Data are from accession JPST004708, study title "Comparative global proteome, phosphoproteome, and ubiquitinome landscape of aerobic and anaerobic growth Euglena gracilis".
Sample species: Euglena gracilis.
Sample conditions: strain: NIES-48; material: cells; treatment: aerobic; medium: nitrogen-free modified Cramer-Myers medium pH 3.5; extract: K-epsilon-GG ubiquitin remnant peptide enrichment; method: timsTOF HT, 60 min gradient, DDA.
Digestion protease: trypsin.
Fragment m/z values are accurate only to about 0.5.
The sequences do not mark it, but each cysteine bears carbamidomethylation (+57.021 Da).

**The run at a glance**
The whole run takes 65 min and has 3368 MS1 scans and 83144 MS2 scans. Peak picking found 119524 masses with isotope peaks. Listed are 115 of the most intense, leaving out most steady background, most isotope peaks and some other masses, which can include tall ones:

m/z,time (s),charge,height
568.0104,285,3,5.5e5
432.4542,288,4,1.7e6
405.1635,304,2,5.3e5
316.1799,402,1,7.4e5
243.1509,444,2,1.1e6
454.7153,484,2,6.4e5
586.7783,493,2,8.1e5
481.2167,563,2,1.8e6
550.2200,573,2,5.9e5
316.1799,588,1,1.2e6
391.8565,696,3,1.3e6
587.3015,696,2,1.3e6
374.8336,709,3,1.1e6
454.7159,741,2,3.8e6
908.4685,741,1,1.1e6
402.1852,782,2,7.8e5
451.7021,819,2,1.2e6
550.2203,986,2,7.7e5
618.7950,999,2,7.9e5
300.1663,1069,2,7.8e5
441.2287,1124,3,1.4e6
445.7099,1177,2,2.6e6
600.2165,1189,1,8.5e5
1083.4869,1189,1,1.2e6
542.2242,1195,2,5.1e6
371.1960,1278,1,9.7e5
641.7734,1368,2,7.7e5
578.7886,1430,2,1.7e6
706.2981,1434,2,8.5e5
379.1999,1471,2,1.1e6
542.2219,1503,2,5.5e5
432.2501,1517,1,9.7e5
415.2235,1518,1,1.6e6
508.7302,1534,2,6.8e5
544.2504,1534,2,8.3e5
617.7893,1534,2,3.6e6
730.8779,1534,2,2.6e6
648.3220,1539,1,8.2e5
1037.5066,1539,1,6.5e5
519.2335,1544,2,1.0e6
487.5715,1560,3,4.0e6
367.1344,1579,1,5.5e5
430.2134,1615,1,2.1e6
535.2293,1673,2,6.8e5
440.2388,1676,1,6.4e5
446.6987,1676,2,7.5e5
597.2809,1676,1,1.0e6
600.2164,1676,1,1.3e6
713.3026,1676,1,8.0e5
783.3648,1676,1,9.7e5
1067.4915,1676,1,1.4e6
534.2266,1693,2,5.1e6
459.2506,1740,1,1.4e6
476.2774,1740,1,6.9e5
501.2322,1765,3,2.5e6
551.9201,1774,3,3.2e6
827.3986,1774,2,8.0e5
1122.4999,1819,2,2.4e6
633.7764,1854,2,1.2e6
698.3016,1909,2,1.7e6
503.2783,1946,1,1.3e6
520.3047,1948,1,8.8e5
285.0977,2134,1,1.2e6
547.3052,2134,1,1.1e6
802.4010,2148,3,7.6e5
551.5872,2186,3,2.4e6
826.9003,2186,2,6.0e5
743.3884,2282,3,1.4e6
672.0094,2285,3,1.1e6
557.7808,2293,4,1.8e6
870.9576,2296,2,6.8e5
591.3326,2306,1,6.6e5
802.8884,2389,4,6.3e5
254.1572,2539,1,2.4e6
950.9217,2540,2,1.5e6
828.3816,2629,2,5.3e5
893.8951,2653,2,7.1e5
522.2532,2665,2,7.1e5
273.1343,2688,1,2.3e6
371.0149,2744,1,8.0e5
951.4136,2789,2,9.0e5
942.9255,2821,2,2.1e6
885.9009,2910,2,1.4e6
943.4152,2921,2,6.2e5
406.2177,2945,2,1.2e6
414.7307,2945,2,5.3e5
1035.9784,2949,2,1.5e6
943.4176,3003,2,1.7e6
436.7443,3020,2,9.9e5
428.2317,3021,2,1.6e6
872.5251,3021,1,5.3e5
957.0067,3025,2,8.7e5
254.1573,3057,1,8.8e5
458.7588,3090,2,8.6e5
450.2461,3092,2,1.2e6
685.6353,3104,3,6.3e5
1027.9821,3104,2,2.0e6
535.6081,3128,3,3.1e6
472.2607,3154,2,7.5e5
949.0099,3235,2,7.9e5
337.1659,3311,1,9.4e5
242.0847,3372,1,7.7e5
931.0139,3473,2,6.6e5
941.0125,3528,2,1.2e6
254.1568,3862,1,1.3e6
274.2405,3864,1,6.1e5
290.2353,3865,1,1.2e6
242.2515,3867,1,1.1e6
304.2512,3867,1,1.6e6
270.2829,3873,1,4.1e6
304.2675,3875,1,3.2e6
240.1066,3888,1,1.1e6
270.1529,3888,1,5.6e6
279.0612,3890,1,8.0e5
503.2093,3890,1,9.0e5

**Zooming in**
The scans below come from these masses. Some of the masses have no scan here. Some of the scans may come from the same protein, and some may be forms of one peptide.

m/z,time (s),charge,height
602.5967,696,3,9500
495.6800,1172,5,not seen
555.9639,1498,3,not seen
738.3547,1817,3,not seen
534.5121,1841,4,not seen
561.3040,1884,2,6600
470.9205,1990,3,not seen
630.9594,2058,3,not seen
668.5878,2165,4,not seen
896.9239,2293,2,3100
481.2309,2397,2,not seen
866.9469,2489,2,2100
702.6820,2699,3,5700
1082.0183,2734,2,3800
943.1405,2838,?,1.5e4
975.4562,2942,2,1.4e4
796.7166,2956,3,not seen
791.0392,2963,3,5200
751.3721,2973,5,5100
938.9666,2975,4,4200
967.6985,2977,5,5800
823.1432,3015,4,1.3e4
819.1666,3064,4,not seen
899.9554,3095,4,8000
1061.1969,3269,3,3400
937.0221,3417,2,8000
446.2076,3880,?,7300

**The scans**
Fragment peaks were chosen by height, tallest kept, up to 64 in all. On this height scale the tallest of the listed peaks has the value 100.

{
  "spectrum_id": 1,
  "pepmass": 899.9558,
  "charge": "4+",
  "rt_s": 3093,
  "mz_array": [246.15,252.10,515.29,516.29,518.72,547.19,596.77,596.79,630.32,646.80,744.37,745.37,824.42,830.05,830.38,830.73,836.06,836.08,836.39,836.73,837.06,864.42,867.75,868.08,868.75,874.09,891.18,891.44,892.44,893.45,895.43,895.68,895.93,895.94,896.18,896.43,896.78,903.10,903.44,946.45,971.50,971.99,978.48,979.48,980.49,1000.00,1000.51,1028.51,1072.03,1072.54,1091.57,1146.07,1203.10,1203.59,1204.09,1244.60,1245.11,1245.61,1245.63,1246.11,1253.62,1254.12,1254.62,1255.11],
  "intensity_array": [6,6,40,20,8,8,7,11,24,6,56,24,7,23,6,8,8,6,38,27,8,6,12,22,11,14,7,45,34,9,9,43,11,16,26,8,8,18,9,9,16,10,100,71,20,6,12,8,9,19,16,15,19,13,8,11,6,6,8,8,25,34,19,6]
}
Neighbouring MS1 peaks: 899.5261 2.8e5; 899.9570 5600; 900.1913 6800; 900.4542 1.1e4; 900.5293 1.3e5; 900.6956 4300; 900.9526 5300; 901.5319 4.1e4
Proposed peptide: AESKYSIEQVGVTVRFFGGSFDTLSFNDPATVK
Confidence: 99%
Protein: Photosystem II CP47 reaction center protein (psbB, P14813, Euglena gracilis)
Fragment annotation:
246.15,y2
515.29,y5
518.72,b9++
596.79,b11++ or y11++
630.32,y6
646.80,b12++
744.37,y7
745.37,y7 iso1
824.42,b15++
836.39,b23+++
874.09,b24+++
891.44,y8
895.68,p-H2O++++
903.10,b25+++
971.50,b17++
978.48,y9
979.48,y9 iso1
1000.51,b18++
1028.51,b19++
1072.54,b20++
1091.57,y10
1146.07,b21++
1203.10,y22++ or b22++
1244.60,b23-H2O++
1253.62,b23++

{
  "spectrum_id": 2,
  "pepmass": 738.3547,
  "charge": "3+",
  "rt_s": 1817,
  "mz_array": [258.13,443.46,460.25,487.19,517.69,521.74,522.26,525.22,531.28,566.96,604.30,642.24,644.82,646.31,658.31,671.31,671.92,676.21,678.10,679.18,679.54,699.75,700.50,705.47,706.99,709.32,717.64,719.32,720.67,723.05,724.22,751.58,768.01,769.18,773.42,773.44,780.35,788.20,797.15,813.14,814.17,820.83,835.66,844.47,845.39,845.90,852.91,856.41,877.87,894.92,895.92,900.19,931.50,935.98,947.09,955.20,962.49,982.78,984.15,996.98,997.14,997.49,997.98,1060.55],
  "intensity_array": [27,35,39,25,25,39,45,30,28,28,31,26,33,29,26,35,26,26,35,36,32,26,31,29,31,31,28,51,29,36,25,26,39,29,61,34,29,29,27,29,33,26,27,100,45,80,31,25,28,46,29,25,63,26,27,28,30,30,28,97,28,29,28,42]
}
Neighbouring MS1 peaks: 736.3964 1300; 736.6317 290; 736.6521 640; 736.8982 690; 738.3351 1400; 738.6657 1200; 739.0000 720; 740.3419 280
Proposed peptide: GYGFVHFESEESAK[GG]AAIEK
Confidence: 99%
Protein: Polyadenylate-binding protein (PABP1A, A0AA51UB21, Euglena gracilis)
Fragment annotation:
258.13,y2-H2O
460.25,y4
531.28,y5
642.24,b11++
720.67,b13++
773.42,y6
780.35,a7
844.47,y7
845.90,y14++
877.87,b15++
894.92,y15++
931.50,y8
996.98,y17++
1060.55,y9

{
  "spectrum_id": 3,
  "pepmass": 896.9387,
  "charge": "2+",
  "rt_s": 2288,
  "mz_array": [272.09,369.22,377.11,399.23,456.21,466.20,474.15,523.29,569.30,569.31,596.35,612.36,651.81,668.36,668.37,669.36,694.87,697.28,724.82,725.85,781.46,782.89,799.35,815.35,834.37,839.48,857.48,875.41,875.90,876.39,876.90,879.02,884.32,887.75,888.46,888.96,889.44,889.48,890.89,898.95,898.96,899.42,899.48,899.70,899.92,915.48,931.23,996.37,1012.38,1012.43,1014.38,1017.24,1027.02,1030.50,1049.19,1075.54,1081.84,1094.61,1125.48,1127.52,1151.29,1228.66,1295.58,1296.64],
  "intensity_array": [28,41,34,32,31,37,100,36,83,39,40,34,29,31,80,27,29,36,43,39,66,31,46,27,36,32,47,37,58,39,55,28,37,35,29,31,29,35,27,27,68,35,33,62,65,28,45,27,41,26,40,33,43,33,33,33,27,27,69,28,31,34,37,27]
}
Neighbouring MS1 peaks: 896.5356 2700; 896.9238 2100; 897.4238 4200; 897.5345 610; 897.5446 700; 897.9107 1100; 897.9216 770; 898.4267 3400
Proposed peptide: IAEALAVLQAHDSPDQD
Confidence: 90%
Protein: Polyadenylate-binding protein (PABP1A, A0AA51UB21, Euglena gracilis)
Fragment annotation:
377.11,y3
474.15,y4
569.30,b6
668.37,b7
669.36,b7 iso1
781.46,b8
884.32,y8
887.75,p-H2O++
1012.38,y9
1125.48,y10
1295.58,y12
1296.64,y12 iso1

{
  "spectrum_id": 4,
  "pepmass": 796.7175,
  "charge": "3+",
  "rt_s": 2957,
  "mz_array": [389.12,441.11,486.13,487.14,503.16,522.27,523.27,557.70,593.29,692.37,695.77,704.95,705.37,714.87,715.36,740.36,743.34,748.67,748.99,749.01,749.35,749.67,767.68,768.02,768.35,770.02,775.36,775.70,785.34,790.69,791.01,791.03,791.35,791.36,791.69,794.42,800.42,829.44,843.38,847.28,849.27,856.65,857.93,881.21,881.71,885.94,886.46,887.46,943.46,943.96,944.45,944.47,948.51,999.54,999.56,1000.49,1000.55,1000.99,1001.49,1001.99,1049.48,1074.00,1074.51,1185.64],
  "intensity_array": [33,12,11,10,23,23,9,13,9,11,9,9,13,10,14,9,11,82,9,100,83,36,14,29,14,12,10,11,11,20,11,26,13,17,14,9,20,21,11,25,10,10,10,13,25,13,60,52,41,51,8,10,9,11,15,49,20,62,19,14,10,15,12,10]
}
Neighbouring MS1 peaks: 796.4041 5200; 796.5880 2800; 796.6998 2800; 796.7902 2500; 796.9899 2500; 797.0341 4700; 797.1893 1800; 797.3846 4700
Proposed peptide: SGPM[Oxidation]NN[Deamidated]GDGIATAWLGHAVFIDK
Confidence: 85%
Protein: Photosystem II CP47 reaction center protein (psbB, P14813, Euglena gracilis)
Fragment annotation:
389.12,b4
486.13,b5-NH3
503.16,b5
522.27,y4
523.27,y4 iso1
593.29,y10++ or b13-H2O++
692.37,y6
695.77,b14++
715.36,y13++
749.01,y21+++
800.42,y15++
829.44,y7
847.28,b9
857.93,y16++
885.94,y17++
886.46,y8
943.96,y18++
999.56,y9
1000.99,y19++
1074.00,y20++
1185.64,y10

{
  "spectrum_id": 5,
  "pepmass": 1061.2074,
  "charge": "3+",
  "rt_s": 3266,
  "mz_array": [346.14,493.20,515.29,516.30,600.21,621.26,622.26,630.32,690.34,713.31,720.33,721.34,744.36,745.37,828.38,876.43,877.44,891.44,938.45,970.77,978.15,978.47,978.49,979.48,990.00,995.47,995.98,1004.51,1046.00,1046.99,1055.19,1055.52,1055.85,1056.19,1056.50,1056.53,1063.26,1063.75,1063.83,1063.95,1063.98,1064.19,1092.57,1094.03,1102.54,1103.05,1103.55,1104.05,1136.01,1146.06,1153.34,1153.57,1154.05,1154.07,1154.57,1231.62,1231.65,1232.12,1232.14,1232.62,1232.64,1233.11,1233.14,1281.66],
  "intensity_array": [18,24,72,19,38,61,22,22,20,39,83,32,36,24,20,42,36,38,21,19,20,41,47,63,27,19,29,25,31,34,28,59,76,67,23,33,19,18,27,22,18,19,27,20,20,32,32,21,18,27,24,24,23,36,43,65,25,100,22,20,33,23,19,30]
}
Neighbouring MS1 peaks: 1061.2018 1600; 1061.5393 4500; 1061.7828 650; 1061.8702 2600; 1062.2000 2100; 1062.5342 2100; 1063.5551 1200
Against scan 1, this peptide measures about 415.19 Da lighter. Shared peaks include scan 1's y5, y6, y7, y8 and y9. Shifted by that mass, divided by the ion's charge: scan 1's b21++ to 938.45 (b17++ here), b23++ to 1046.00 (b19++ here).
Proposed peptide: YSIEQVGVTVRFFGGSFDTLSFNDPATVK
Confidence: 99%
Protein: Photosystem II CP47 reaction center protein (psbB, P14813, Euglena gracilis)
Fragment annotation:
346.14,b3-H2O
493.20,b4
515.29,y5
516.30,y5 iso1
621.26,b5
622.26,b5 iso1
630.32,y6
690.34,b12++
720.33,b6
721.34,b6 iso1
744.36,y7
828.38,y16++
876.43,b8
891.44,y8
938.45,b17++
978.15,y27+++
978.49,y9
995.98,b18++
1046.00,b19++
1055.52,p-H2O+++
1102.54,b20++
1103.55,y20++
1146.06,b21++
1154.07,y21++
1232.12,y23++
1232.64,b11

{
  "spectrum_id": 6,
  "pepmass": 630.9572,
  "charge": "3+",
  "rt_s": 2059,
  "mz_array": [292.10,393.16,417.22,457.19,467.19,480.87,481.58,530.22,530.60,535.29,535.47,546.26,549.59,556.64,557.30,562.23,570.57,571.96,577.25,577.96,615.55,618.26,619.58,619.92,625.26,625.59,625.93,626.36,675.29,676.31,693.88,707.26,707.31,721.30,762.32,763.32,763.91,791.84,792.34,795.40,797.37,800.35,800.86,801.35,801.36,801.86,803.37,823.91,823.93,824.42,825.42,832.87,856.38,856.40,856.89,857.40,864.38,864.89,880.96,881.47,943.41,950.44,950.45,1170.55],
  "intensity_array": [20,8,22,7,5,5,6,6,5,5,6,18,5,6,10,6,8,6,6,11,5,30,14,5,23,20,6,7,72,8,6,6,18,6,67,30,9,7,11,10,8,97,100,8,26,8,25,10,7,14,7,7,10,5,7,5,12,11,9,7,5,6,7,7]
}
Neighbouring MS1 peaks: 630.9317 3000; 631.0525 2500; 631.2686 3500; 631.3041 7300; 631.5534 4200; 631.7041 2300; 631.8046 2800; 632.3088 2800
Proposed peptide: YQWDKGYFQEEIER
Confidence: 99%
Protein: Photosystem II CP47 reaction center protein (psbB, P14813, Euglena gracilis)
Fragment annotation:
292.10,b2
417.22,y3
546.26,y4
557.30,y8++
625.26,p-H2O+++
675.29,y5
676.31,y5 iso1
707.31,y11++
721.30,b5
800.86,y12++
803.37,y6
864.38,y13++
950.45,y7
1170.55,y9

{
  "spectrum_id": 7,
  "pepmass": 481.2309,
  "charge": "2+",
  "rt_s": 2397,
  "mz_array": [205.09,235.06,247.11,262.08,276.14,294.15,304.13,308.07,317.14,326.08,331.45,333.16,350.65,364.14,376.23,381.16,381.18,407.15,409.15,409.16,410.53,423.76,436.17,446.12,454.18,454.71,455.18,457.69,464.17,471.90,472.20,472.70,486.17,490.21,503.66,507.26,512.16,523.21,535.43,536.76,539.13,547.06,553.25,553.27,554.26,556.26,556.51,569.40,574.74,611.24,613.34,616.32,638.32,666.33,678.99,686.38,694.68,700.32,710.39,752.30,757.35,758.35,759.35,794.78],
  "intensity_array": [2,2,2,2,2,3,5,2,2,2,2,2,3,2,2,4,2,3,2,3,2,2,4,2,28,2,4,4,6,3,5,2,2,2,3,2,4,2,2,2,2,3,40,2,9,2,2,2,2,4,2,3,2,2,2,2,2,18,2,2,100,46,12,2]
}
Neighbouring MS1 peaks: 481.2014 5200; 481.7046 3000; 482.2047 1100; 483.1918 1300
Proposed peptide: GFGFVCFK
Confidence: 99%
Protein: Polyadenylate-binding protein (PABP1A, A0AA51UB21, Euglena gracilis)
Fragment annotation:
294.15,y2
350.65,y5++
381.16,a4
409.16,b4
436.17,y3-H2O
454.18,y3
472.20,p-H2O++
553.25,y4
700.32,y5
757.35,y6
758.35,y6 iso1

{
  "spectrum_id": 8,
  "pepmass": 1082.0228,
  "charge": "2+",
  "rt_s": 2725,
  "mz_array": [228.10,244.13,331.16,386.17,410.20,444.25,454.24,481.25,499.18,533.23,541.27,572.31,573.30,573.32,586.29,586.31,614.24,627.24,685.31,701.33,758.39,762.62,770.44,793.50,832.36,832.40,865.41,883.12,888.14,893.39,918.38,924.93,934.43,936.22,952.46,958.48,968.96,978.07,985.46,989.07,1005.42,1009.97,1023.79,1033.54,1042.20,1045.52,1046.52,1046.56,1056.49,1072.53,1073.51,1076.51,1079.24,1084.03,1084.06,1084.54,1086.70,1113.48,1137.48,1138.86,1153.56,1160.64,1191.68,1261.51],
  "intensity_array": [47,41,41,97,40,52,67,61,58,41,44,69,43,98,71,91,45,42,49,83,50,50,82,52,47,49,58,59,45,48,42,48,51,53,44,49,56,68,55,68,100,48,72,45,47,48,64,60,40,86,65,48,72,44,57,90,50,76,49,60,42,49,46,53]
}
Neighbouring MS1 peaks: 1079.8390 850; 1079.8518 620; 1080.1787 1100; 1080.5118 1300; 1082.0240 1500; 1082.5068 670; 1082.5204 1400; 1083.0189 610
Proposed peptide: VQASLSDGCSLSEAWGAISPK
Confidence: 99%
Protein: Photosystem II CP47 reaction center protein (psbB, P14813, Euglena gracilis)
Fragment annotation:
228.10,b2
244.13,y2
331.16,y3
386.17,b4
444.25,y4
481.25,b5-H2O
499.18,b5
572.31,y6
586.31,b6
701.33,b7
758.39,y7 or b8
918.38,b9
958.48,y9
1005.42,b10
1045.52,y10

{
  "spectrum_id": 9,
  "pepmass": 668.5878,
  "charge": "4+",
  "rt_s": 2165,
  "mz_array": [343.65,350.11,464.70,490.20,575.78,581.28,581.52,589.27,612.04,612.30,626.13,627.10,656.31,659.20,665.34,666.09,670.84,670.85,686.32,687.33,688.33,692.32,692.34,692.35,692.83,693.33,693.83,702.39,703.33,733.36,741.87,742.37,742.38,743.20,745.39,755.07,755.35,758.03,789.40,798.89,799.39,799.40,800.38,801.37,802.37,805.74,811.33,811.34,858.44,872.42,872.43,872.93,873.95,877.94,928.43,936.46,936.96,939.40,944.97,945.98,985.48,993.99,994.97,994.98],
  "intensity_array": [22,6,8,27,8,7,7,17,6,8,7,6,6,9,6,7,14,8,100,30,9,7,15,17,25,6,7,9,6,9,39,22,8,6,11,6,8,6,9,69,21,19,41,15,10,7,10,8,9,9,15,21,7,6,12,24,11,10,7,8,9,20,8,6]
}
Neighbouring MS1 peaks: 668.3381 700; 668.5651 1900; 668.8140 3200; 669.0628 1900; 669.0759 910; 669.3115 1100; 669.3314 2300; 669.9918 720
Proposed peptide: DAVTRRSLSYAYVNFQNPVDAER
Confidence: 90%
Protein: Polyadenylate-binding protein (PABP1A, A0AA51UB21, Euglena gracilis)
Fragment annotation:
343.65,y6++
464.70,y8++
490.20,y4
589.27,y5
686.32,y6
687.33,y6 iso1
692.83,b12++
741.87,b13++
798.89,b14++
800.38,y7
801.37,y7 iso1
872.93,b15++
928.43,y8
936.46,b16++
993.99,b17++

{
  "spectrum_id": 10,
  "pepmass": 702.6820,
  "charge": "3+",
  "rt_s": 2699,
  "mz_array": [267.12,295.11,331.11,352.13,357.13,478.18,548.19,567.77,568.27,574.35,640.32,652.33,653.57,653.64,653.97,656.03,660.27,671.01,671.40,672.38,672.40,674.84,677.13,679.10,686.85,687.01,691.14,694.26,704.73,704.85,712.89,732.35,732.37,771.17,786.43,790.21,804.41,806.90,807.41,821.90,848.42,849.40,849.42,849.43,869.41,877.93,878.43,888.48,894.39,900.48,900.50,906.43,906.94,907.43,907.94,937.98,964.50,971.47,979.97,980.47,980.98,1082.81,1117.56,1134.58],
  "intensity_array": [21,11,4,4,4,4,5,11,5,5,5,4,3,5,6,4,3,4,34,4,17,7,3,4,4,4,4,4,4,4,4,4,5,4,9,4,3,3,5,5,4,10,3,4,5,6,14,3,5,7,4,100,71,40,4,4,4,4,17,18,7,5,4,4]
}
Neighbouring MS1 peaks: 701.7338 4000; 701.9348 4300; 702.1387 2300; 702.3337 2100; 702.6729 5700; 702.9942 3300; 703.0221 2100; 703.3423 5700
Proposed peptide: FFGGSFDTLSFNDPATVKR
Confidence: 99%
Protein: Photosystem II CP47 reaction center protein (psbB, P14813, Euglena gracilis)
Fragment annotation:
267.12,a2
295.11,b2
352.13,b3
567.77,y10++
574.35,y5
671.40,y6
672.38,y6 iso1
674.84,y12++
732.37,y13++
786.43,y7
849.40,y15++
878.43,y16++
900.48,y8
906.43,y17++
980.47,y18++
1134.58,y10

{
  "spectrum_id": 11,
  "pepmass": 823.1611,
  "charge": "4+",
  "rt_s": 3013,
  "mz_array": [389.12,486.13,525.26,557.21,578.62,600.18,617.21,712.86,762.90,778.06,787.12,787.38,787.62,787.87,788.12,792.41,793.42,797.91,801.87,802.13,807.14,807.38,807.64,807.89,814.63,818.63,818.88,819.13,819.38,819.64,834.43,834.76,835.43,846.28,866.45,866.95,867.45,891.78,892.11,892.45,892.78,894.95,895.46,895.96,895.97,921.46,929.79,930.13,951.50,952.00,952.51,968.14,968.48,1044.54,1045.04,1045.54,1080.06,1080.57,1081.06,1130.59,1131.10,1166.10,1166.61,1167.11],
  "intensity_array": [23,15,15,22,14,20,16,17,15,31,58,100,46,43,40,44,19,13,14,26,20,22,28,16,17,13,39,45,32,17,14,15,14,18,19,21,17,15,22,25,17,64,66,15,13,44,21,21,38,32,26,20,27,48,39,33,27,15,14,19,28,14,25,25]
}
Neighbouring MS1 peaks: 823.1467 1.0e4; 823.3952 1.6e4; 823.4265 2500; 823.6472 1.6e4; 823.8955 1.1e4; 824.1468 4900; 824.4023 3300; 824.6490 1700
Proposed peptide: SGPM[Oxidation]NNGDGIATAWLGHAVFIDKEGNSLFVR
Confidence: 99%
Protein: Photosystem II CP47 reaction center protein (psbB, P14813, Euglena gracilis)
Fragment annotation:
389.12,b4
486.13,b5-NH3
600.18,b6-NH3
617.21,b6
778.06,y21+++
792.41,y7
793.42,y7 iso1
818.88,p-H2O++++
846.28,b9
866.45,y15++
895.46,y16++
921.46,y8
951.50,y17++
1044.54,y18++
1080.06,y19++
1130.59,y20++
1166.10,y21++

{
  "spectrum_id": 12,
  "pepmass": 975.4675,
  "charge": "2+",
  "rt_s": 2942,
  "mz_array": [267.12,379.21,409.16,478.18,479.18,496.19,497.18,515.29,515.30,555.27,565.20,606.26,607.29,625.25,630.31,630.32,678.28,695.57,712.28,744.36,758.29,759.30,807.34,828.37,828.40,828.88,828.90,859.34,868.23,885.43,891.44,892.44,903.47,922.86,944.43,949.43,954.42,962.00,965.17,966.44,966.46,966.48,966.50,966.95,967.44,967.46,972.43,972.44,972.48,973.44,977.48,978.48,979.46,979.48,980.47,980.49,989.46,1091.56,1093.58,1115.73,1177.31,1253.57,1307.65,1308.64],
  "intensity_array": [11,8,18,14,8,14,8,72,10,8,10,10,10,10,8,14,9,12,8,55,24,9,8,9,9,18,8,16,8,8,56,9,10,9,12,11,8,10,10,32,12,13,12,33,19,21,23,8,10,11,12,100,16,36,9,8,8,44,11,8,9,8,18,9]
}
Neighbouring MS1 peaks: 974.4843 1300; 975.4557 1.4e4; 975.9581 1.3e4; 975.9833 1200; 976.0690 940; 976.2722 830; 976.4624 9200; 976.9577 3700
Against scan 10, the neutral mass is about 156.10 Da lighter. Moved by the same mass, divided by the ion's charge: that scan's y6 to 515.29 (y5 here), y7 to 630.32 (y6 here), y8 to 744.36 (y7 here), y10 to 978.48 (y9 here), y17++ to 828.37 (y16++ here).
Proposed peptide: FFGGSFDTLSFNDPATVK
Confidence: 99%
Protein: Photosystem II CP47 reaction center protein (psbB, P14813, Euglena gracilis)
Fragment annotation:
267.12,a2
409.16,b4
478.18,b5-H2O
496.19,b5
515.29,y5
625.25,b6-H2O
630.32,y6
744.36,y7
758.29,b7
759.30,b7 iso1
828.37,y16++
859.34,b8
891.44,y8
892.44,y8 iso1
944.43,a9
954.42,b9-H2O
966.44,p-H2O++
972.43,b9
978.48,y9
979.46,y9 iso1
1091.56,y10
1307.65,y12
1308.64,y12 iso1

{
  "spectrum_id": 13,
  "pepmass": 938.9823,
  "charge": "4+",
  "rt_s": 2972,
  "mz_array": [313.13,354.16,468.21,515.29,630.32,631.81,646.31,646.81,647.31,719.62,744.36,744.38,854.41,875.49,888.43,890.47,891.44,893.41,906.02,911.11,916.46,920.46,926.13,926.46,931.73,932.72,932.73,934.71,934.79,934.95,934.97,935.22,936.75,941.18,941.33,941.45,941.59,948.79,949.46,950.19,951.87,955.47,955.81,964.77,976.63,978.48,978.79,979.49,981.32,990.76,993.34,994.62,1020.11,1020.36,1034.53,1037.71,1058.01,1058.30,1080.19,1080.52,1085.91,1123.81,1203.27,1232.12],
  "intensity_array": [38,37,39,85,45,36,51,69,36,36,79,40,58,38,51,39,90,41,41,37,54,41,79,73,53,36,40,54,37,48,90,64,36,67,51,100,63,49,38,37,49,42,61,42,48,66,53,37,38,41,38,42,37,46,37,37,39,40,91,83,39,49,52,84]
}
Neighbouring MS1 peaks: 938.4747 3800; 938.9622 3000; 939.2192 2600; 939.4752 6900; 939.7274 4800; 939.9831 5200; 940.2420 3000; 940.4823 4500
Relative to scan 1, this peptide measures about 156.11 Da heavier. Recurring here: scan 1's y5, y6, y7, y8 and y9.
Proposed peptide: RAESKYSIEQVGVTVRFFGGSFDTLSFNDPATVK
Confidence: 90%
Protein: Photosystem II CP47 reaction center protein (psbB, P14813, Euglena gracilis)
Fragment annotation:
468.21,b8++
515.29,y5
630.32,y6
646.31,b11++
744.36,y7
891.44,y8
934.71,p-H2O++++
978.48,y9
1203.27,y22++
1232.12,y23++

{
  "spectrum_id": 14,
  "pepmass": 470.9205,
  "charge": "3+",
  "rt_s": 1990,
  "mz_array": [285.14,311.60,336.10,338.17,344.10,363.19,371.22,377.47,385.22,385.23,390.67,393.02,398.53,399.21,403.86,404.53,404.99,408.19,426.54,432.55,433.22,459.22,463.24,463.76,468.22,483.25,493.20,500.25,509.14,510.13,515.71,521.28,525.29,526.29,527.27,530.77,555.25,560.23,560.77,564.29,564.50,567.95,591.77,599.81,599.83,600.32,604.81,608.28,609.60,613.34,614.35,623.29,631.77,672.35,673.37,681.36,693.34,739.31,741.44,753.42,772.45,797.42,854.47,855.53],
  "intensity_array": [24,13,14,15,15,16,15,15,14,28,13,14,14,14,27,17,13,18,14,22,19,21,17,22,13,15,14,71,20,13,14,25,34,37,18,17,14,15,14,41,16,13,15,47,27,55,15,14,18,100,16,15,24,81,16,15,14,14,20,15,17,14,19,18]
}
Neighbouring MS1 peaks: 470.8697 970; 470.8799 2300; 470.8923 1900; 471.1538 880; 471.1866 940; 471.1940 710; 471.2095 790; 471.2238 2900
Proposed peptide: DPASGELKLDLPR
Confidence: 99%
Protein: Photosystem II CP47 reaction center protein (psbB, P14813, Euglena gracilis)
Fragment annotation:
371.22,b4 or y6++
385.23,y3
483.25,y4-NH3 or y8-H2O++
500.25,y4
564.29,y10++
600.32,y11++
613.34,y5
614.35,y5 iso1
741.44,y6
854.47,y7

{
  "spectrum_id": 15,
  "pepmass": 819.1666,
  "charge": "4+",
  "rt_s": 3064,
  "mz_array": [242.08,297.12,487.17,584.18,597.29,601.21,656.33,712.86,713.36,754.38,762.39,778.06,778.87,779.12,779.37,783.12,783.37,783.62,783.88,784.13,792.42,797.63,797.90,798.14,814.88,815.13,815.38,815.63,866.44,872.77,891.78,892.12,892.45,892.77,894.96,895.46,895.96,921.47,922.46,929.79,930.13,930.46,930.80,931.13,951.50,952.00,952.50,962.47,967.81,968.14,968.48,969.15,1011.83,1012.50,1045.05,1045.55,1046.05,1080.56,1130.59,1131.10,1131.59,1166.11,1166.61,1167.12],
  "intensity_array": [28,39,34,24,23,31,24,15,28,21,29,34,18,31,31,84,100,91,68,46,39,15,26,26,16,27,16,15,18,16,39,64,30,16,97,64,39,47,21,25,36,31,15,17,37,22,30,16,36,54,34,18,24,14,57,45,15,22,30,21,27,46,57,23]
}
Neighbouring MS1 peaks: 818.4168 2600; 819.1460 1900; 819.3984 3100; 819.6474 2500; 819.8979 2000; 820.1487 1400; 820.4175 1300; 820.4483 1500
Compared with scan 11, the neutral mass is about 15.98 Da lighter. Shared peaks include scan 11's y7, y8, y15++, y16++, y17++, y19++, y20++ and y21+++. Shifted by that mass: scan 11's b6 to 601.21.
Proposed peptide: SGPMNNGDGIATAWLGHAVFIDKEGNSLFVR
Confidence: 99%
Protein: Photosystem II CP47 reaction center protein (psbB, P14813, Euglena gracilis)
Fragment annotation:
242.08,b3
487.17,b5
584.18,b6-NH3
597.29,y16+++
601.21,b6
712.86,y12++
754.38,y20+++
762.39,y13++
778.06,y21+++
792.42,y7
797.90,y14++
814.88,p-H2O++++
866.44,y15++
892.12,y25+++
894.96,y16++
921.47,y8
922.46,y8 iso1
930.13,y26+++
951.50,y17++
968.14,y27+++
1011.83,y28+++
1045.05,y18++
1080.56,y19++
1130.59,y20++
1166.61,y21++

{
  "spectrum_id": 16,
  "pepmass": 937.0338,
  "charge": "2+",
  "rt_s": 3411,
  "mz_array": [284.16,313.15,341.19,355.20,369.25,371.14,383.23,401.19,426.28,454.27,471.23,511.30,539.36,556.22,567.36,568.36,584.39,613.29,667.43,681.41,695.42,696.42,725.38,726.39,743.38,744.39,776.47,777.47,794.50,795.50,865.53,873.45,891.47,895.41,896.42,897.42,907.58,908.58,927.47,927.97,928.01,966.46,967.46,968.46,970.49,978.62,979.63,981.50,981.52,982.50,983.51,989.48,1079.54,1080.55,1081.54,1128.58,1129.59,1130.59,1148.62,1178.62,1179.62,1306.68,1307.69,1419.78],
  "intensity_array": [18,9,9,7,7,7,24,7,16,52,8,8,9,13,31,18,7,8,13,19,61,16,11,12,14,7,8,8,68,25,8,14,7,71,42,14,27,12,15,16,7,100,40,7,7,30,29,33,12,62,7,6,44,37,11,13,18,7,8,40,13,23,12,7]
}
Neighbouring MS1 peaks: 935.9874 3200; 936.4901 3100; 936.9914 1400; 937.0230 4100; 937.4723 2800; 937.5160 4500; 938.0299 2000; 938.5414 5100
Proposed peptide: no peptide assigned

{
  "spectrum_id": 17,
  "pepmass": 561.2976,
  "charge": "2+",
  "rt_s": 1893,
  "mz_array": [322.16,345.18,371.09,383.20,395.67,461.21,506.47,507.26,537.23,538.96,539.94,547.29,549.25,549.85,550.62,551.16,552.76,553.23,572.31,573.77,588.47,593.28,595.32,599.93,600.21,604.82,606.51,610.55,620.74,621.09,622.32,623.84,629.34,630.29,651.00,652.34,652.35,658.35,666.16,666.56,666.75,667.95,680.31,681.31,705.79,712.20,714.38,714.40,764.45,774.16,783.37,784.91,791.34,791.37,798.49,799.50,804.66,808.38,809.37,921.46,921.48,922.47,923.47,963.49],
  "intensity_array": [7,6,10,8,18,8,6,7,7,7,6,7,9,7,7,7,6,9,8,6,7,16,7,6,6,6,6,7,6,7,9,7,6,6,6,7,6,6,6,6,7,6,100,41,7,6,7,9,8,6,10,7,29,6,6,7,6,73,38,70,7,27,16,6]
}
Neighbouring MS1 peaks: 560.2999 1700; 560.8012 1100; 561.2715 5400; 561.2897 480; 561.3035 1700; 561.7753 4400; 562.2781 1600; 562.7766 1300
Proposed peptide: SILQSDGVFR
Confidence: 98%
Protein: Photosystem II CP47 reaction center protein (psbB, P14813, Euglena gracilis)
Fragment annotation:
322.16,y2
395.67,y7-H2O++
461.21,y4-NH3 or y8++
553.23,p-NH3++
593.28,y5
680.31,y6
681.31,y6 iso1
783.37,b8-NH3
791.34,y7-NH3
808.38,y7
809.37,y7 iso1
921.46,y8

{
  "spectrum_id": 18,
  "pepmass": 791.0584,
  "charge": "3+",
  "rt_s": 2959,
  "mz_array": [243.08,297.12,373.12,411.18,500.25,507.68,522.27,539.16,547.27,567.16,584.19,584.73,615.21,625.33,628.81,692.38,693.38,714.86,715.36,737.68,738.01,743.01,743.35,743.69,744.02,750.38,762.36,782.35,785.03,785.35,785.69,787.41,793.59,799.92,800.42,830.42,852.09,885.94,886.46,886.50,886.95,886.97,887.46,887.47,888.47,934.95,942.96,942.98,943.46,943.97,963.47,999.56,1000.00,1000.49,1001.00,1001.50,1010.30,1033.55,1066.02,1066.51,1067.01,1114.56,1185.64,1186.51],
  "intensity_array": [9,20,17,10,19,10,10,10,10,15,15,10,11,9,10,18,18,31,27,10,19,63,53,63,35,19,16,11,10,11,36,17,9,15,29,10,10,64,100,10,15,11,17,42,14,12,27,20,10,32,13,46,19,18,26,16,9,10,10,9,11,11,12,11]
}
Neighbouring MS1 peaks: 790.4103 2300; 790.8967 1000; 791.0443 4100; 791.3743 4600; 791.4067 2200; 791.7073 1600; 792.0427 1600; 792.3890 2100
Against scan 4, this peptide measures about 16.98 Da lighter. The peaks in common include that scan's y4, y6, y8, y9, y10, y13++, y15++ and y17++. Moved by the same mass: scan 4's b9 to 830.42.
Proposed peptide: SGPMNNGDGIATAWLGHAVFIDK
Confidence: 99%
Protein: Photosystem II CP47 reaction center protein (psbB, P14813, Euglena gracilis)
Fragment annotation:
373.12,b4
507.68,b11++
522.27,y4
584.19,b6-NH3
628.81,y11++
692.38,y6
714.86,y13++
743.69,b15++
762.36,y22+++ or y14-H2O++
785.35,p-H2O+++
800.42,y15++
830.42,b9
885.94,y17++
886.46,y8
942.96,y18++
943.46,b10
999.56,y9
1000.00,y19++
1066.02,y20++
1185.64,y10

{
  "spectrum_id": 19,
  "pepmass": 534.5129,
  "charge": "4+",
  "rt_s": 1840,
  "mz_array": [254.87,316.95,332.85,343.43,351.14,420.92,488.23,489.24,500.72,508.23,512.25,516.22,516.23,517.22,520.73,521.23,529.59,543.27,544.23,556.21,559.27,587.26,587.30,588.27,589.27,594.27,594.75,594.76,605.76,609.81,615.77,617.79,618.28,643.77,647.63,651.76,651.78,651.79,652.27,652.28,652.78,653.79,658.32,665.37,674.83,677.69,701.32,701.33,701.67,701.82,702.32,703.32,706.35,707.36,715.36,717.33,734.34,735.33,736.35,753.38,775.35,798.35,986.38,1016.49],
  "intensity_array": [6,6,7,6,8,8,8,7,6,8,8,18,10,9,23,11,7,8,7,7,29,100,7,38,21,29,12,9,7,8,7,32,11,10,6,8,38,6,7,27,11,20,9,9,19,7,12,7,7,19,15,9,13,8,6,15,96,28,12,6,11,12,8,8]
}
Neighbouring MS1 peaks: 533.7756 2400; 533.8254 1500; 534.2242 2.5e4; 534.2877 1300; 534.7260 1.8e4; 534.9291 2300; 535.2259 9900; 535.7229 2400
Proposed peptide: DRPFAFVDFK[GG]NHDDAVK
Confidence: 95%
Protein: Polyadenylate-binding protein (PABP1A, A0AA51UB21, Euglena gracilis)
Fragment annotation:
351.14,b3-H2O
516.22,b4
520.73,y8++
559.27,a5
587.26,b5
594.27,y9++
651.78,y10++
701.82,y11++
706.35,a6
717.33,b6-NH3 or b11-H2O++
734.34,b6
735.33,b6 iso1
775.35,y12++
798.35,y7

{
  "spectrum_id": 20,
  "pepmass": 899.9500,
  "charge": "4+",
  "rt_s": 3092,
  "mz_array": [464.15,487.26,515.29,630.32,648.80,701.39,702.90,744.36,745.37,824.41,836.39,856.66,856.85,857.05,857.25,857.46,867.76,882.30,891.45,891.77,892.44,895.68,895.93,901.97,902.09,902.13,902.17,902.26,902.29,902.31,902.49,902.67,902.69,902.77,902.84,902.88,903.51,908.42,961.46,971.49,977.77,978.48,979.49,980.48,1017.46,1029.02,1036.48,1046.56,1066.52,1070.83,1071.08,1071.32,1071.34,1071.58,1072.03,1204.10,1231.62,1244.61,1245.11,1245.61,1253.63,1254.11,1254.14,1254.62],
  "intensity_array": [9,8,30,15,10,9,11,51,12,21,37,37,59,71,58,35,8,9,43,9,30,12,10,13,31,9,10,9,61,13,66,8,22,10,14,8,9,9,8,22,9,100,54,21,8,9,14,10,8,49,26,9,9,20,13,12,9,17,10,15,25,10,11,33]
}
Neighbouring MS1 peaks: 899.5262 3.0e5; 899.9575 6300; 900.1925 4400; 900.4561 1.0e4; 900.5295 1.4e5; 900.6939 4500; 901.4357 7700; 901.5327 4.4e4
Same precursor as scan 1 and at about the same time. Recurring here: that scan's b17++, b23++, b23+++, y5, y6, y7, y8 and y9.
Proposed peptide: AESKYSIEQVGVTVRFFGGSFDTLSFNDPATVK
Confidence: 99%
Protein: Photosystem II CP47 reaction center protein (psbB, P14813, Euglena gracilis)
Fragment annotation:
515.29,y5
630.32,y6
702.90,y19+++
744.36,y7
745.37,y7 iso1
824.41,b15++
836.39,b23+++
891.45,y8
895.68,p-H2O++++
902.29,y17++
908.42,b8
961.46,y9-NH3
971.49,b17++
978.48,y9
979.49,y9 iso1
1036.48,b9
1231.62,y23++
1253.63,b23++

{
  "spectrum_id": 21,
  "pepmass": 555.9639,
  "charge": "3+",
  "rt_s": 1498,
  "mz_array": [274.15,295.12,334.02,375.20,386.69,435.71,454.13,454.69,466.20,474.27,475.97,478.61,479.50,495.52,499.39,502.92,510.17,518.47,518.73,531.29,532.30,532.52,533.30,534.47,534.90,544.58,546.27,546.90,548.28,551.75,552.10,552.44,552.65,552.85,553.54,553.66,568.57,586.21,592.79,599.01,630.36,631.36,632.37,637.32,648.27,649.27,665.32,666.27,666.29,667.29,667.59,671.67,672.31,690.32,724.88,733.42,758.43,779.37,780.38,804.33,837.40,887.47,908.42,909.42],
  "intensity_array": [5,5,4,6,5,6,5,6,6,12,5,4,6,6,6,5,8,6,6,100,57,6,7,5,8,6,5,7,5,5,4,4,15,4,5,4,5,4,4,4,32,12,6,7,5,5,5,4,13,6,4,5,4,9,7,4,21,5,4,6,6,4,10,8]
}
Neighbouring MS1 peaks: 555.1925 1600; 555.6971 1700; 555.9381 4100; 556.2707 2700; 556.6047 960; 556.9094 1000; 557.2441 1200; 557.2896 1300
Proposed peptide: AESKYSIEQVGVTVR
Confidence: 99%
Protein: Photosystem II CP47 reaction center protein (psbB, P14813, Euglena gracilis)
Fragment annotation:
274.15,y2
375.20,y3
474.27,y4
510.17,b9-NH3++ or b9-H2O++
518.73,b9++
531.29,y5
630.36,y6
631.36,y6 iso1
648.27,b6-H2O
666.29,b6
667.29,b6 iso1
690.32,y12++
733.42,y13++
758.43,y7
779.37,b7
887.47,y8
908.42,b8

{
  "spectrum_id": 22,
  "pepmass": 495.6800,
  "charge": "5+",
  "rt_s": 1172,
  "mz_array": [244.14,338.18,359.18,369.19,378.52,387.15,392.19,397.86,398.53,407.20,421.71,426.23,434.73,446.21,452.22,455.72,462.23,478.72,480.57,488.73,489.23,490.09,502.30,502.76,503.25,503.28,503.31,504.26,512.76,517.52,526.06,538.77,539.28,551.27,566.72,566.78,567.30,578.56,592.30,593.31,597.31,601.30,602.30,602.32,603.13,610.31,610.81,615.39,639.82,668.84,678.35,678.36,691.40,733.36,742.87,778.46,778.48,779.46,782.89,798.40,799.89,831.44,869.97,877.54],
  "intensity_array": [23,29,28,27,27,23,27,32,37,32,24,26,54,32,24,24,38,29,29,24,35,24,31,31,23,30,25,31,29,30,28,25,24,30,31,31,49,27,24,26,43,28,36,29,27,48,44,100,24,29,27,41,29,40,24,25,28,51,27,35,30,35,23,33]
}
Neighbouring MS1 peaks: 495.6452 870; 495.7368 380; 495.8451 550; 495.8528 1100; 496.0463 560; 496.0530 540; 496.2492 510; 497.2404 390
Proposed peptide: RALRIQEHAGSYTNVYIKQVK
Confidence: 99%
Protein: Polyadenylate-binding protein (PABP1A, A0AA51UB21, Euglena gracilis)
Fragment annotation:
502.30,y4
502.76,b8++
567.30,b10++
592.30,b5-H2O
593.31,b5-NH3
597.31,y5-H2O
610.81,b11++
615.39,y5
778.48,y6
877.54,y7

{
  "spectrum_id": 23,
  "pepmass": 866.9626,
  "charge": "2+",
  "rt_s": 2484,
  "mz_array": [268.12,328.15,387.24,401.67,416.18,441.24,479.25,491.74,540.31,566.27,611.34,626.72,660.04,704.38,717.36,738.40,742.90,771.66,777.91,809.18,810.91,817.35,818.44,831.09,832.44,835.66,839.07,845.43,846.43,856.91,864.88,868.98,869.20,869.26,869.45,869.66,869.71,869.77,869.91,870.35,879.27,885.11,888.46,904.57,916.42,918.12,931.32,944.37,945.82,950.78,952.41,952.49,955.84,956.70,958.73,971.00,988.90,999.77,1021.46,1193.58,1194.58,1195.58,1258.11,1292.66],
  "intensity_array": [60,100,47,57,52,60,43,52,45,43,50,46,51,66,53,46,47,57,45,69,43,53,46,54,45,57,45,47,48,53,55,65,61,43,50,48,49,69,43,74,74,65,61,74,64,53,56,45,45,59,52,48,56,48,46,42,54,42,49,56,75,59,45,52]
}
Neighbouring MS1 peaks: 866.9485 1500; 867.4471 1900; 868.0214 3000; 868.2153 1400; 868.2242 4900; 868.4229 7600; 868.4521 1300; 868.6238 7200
Proposed peptide: ILDVVYNATNNELVR
Confidence: 90%
Protein: 40S ribosomal protein S8 (A0A7L5NU62, Euglena gracilis)
Fragment annotation:
387.24,y3
441.24,b4
540.31,b5
817.35,b7
845.43,y7
888.46,b8
916.42,y8
1193.58,y10
1292.66,y11

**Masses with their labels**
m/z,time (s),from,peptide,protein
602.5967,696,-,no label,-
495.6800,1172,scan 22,RALRIQEHAGSYTNVYIKQVK,PABP1A
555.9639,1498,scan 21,AESKYSIEQVGVTVR,psbB
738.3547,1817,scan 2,GYGFVHFESEESAK[GG]AAIEK,PABP1A
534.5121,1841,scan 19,DRPFAFVDFK[GG]NHDDAVK,PABP1A
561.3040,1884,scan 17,SILQSDGVFR,psbB
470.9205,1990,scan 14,DPASGELKLDLPR,psbB
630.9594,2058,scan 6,YQWDKGYFQEEIER,psbB
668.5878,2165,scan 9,DAVTRRSLSYAYVNFQNPVDAER,PABP1A
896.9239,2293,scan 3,IAEALAVLQAHDSPDQD,PABP1A
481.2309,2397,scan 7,GFGFVCFK,PABP1A
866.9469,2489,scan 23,ILDVVYNATNNELVR,40S ribosomal protein S8 (A0A7L5NU62)
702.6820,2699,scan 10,FFGGSFDTLSFNDPATVKR,psbB
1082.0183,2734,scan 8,VQASLSDGCSLSEAWGAISPK,psbB
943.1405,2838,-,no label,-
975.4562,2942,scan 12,FFGGSFDTLSFNDPATVK,psbB
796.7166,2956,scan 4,SGPM[Oxidation]NN[Deamidated]GDGIATAWLGHAVFIDK,psbB
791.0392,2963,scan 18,SGPMNNGDGIATAWLGHAVFIDK,psbB
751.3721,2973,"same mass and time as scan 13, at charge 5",RAESKYSIEQVGVTVRFFGGSFDTLSFNDPATVK,psbB
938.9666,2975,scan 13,RAESKYSIEQVGVTVRFFGGSFDTLSFNDPATVK,psbB
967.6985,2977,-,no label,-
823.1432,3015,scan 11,SGPM[Oxidation]NNGDGIATAWLGHAVFIDKEGNSLFVR,psbB
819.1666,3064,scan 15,SGPMNNGDGIATAWLGHAVFIDKEGNSLFVR,psbB
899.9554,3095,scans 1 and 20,AESKYSIEQVGVTVRFFGGSFDTLSFNDPATVK,psbB
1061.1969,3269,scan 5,YSIEQVGVTVRFFGGSFDTLSFNDPATVK,psbB
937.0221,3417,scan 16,no label,-
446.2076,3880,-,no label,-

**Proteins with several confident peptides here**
- Scans 1, 4, 5, 6, 8, 10, 11, 12, 13, 14, 15, 17, 18, 20 and 21: 12 peptides of Photosystem II CP47 reaction center protein (psbB, P14813, Euglena gracilis). These scans cover residues 125-137, 273-286, 288-308, 327-357, 385-419 and 435-444 of its 508 residues.
- Scans 2, 3, 7, 9, 19 and 22: 6 peptides of Polyadenylate-binding protein (PABP1A, A0AA51UB21, Euglena gracilis). These scans cover residues 45-67, 140-158, 177-197, 226-242, 338-345 and 603-619 of its 619 residues.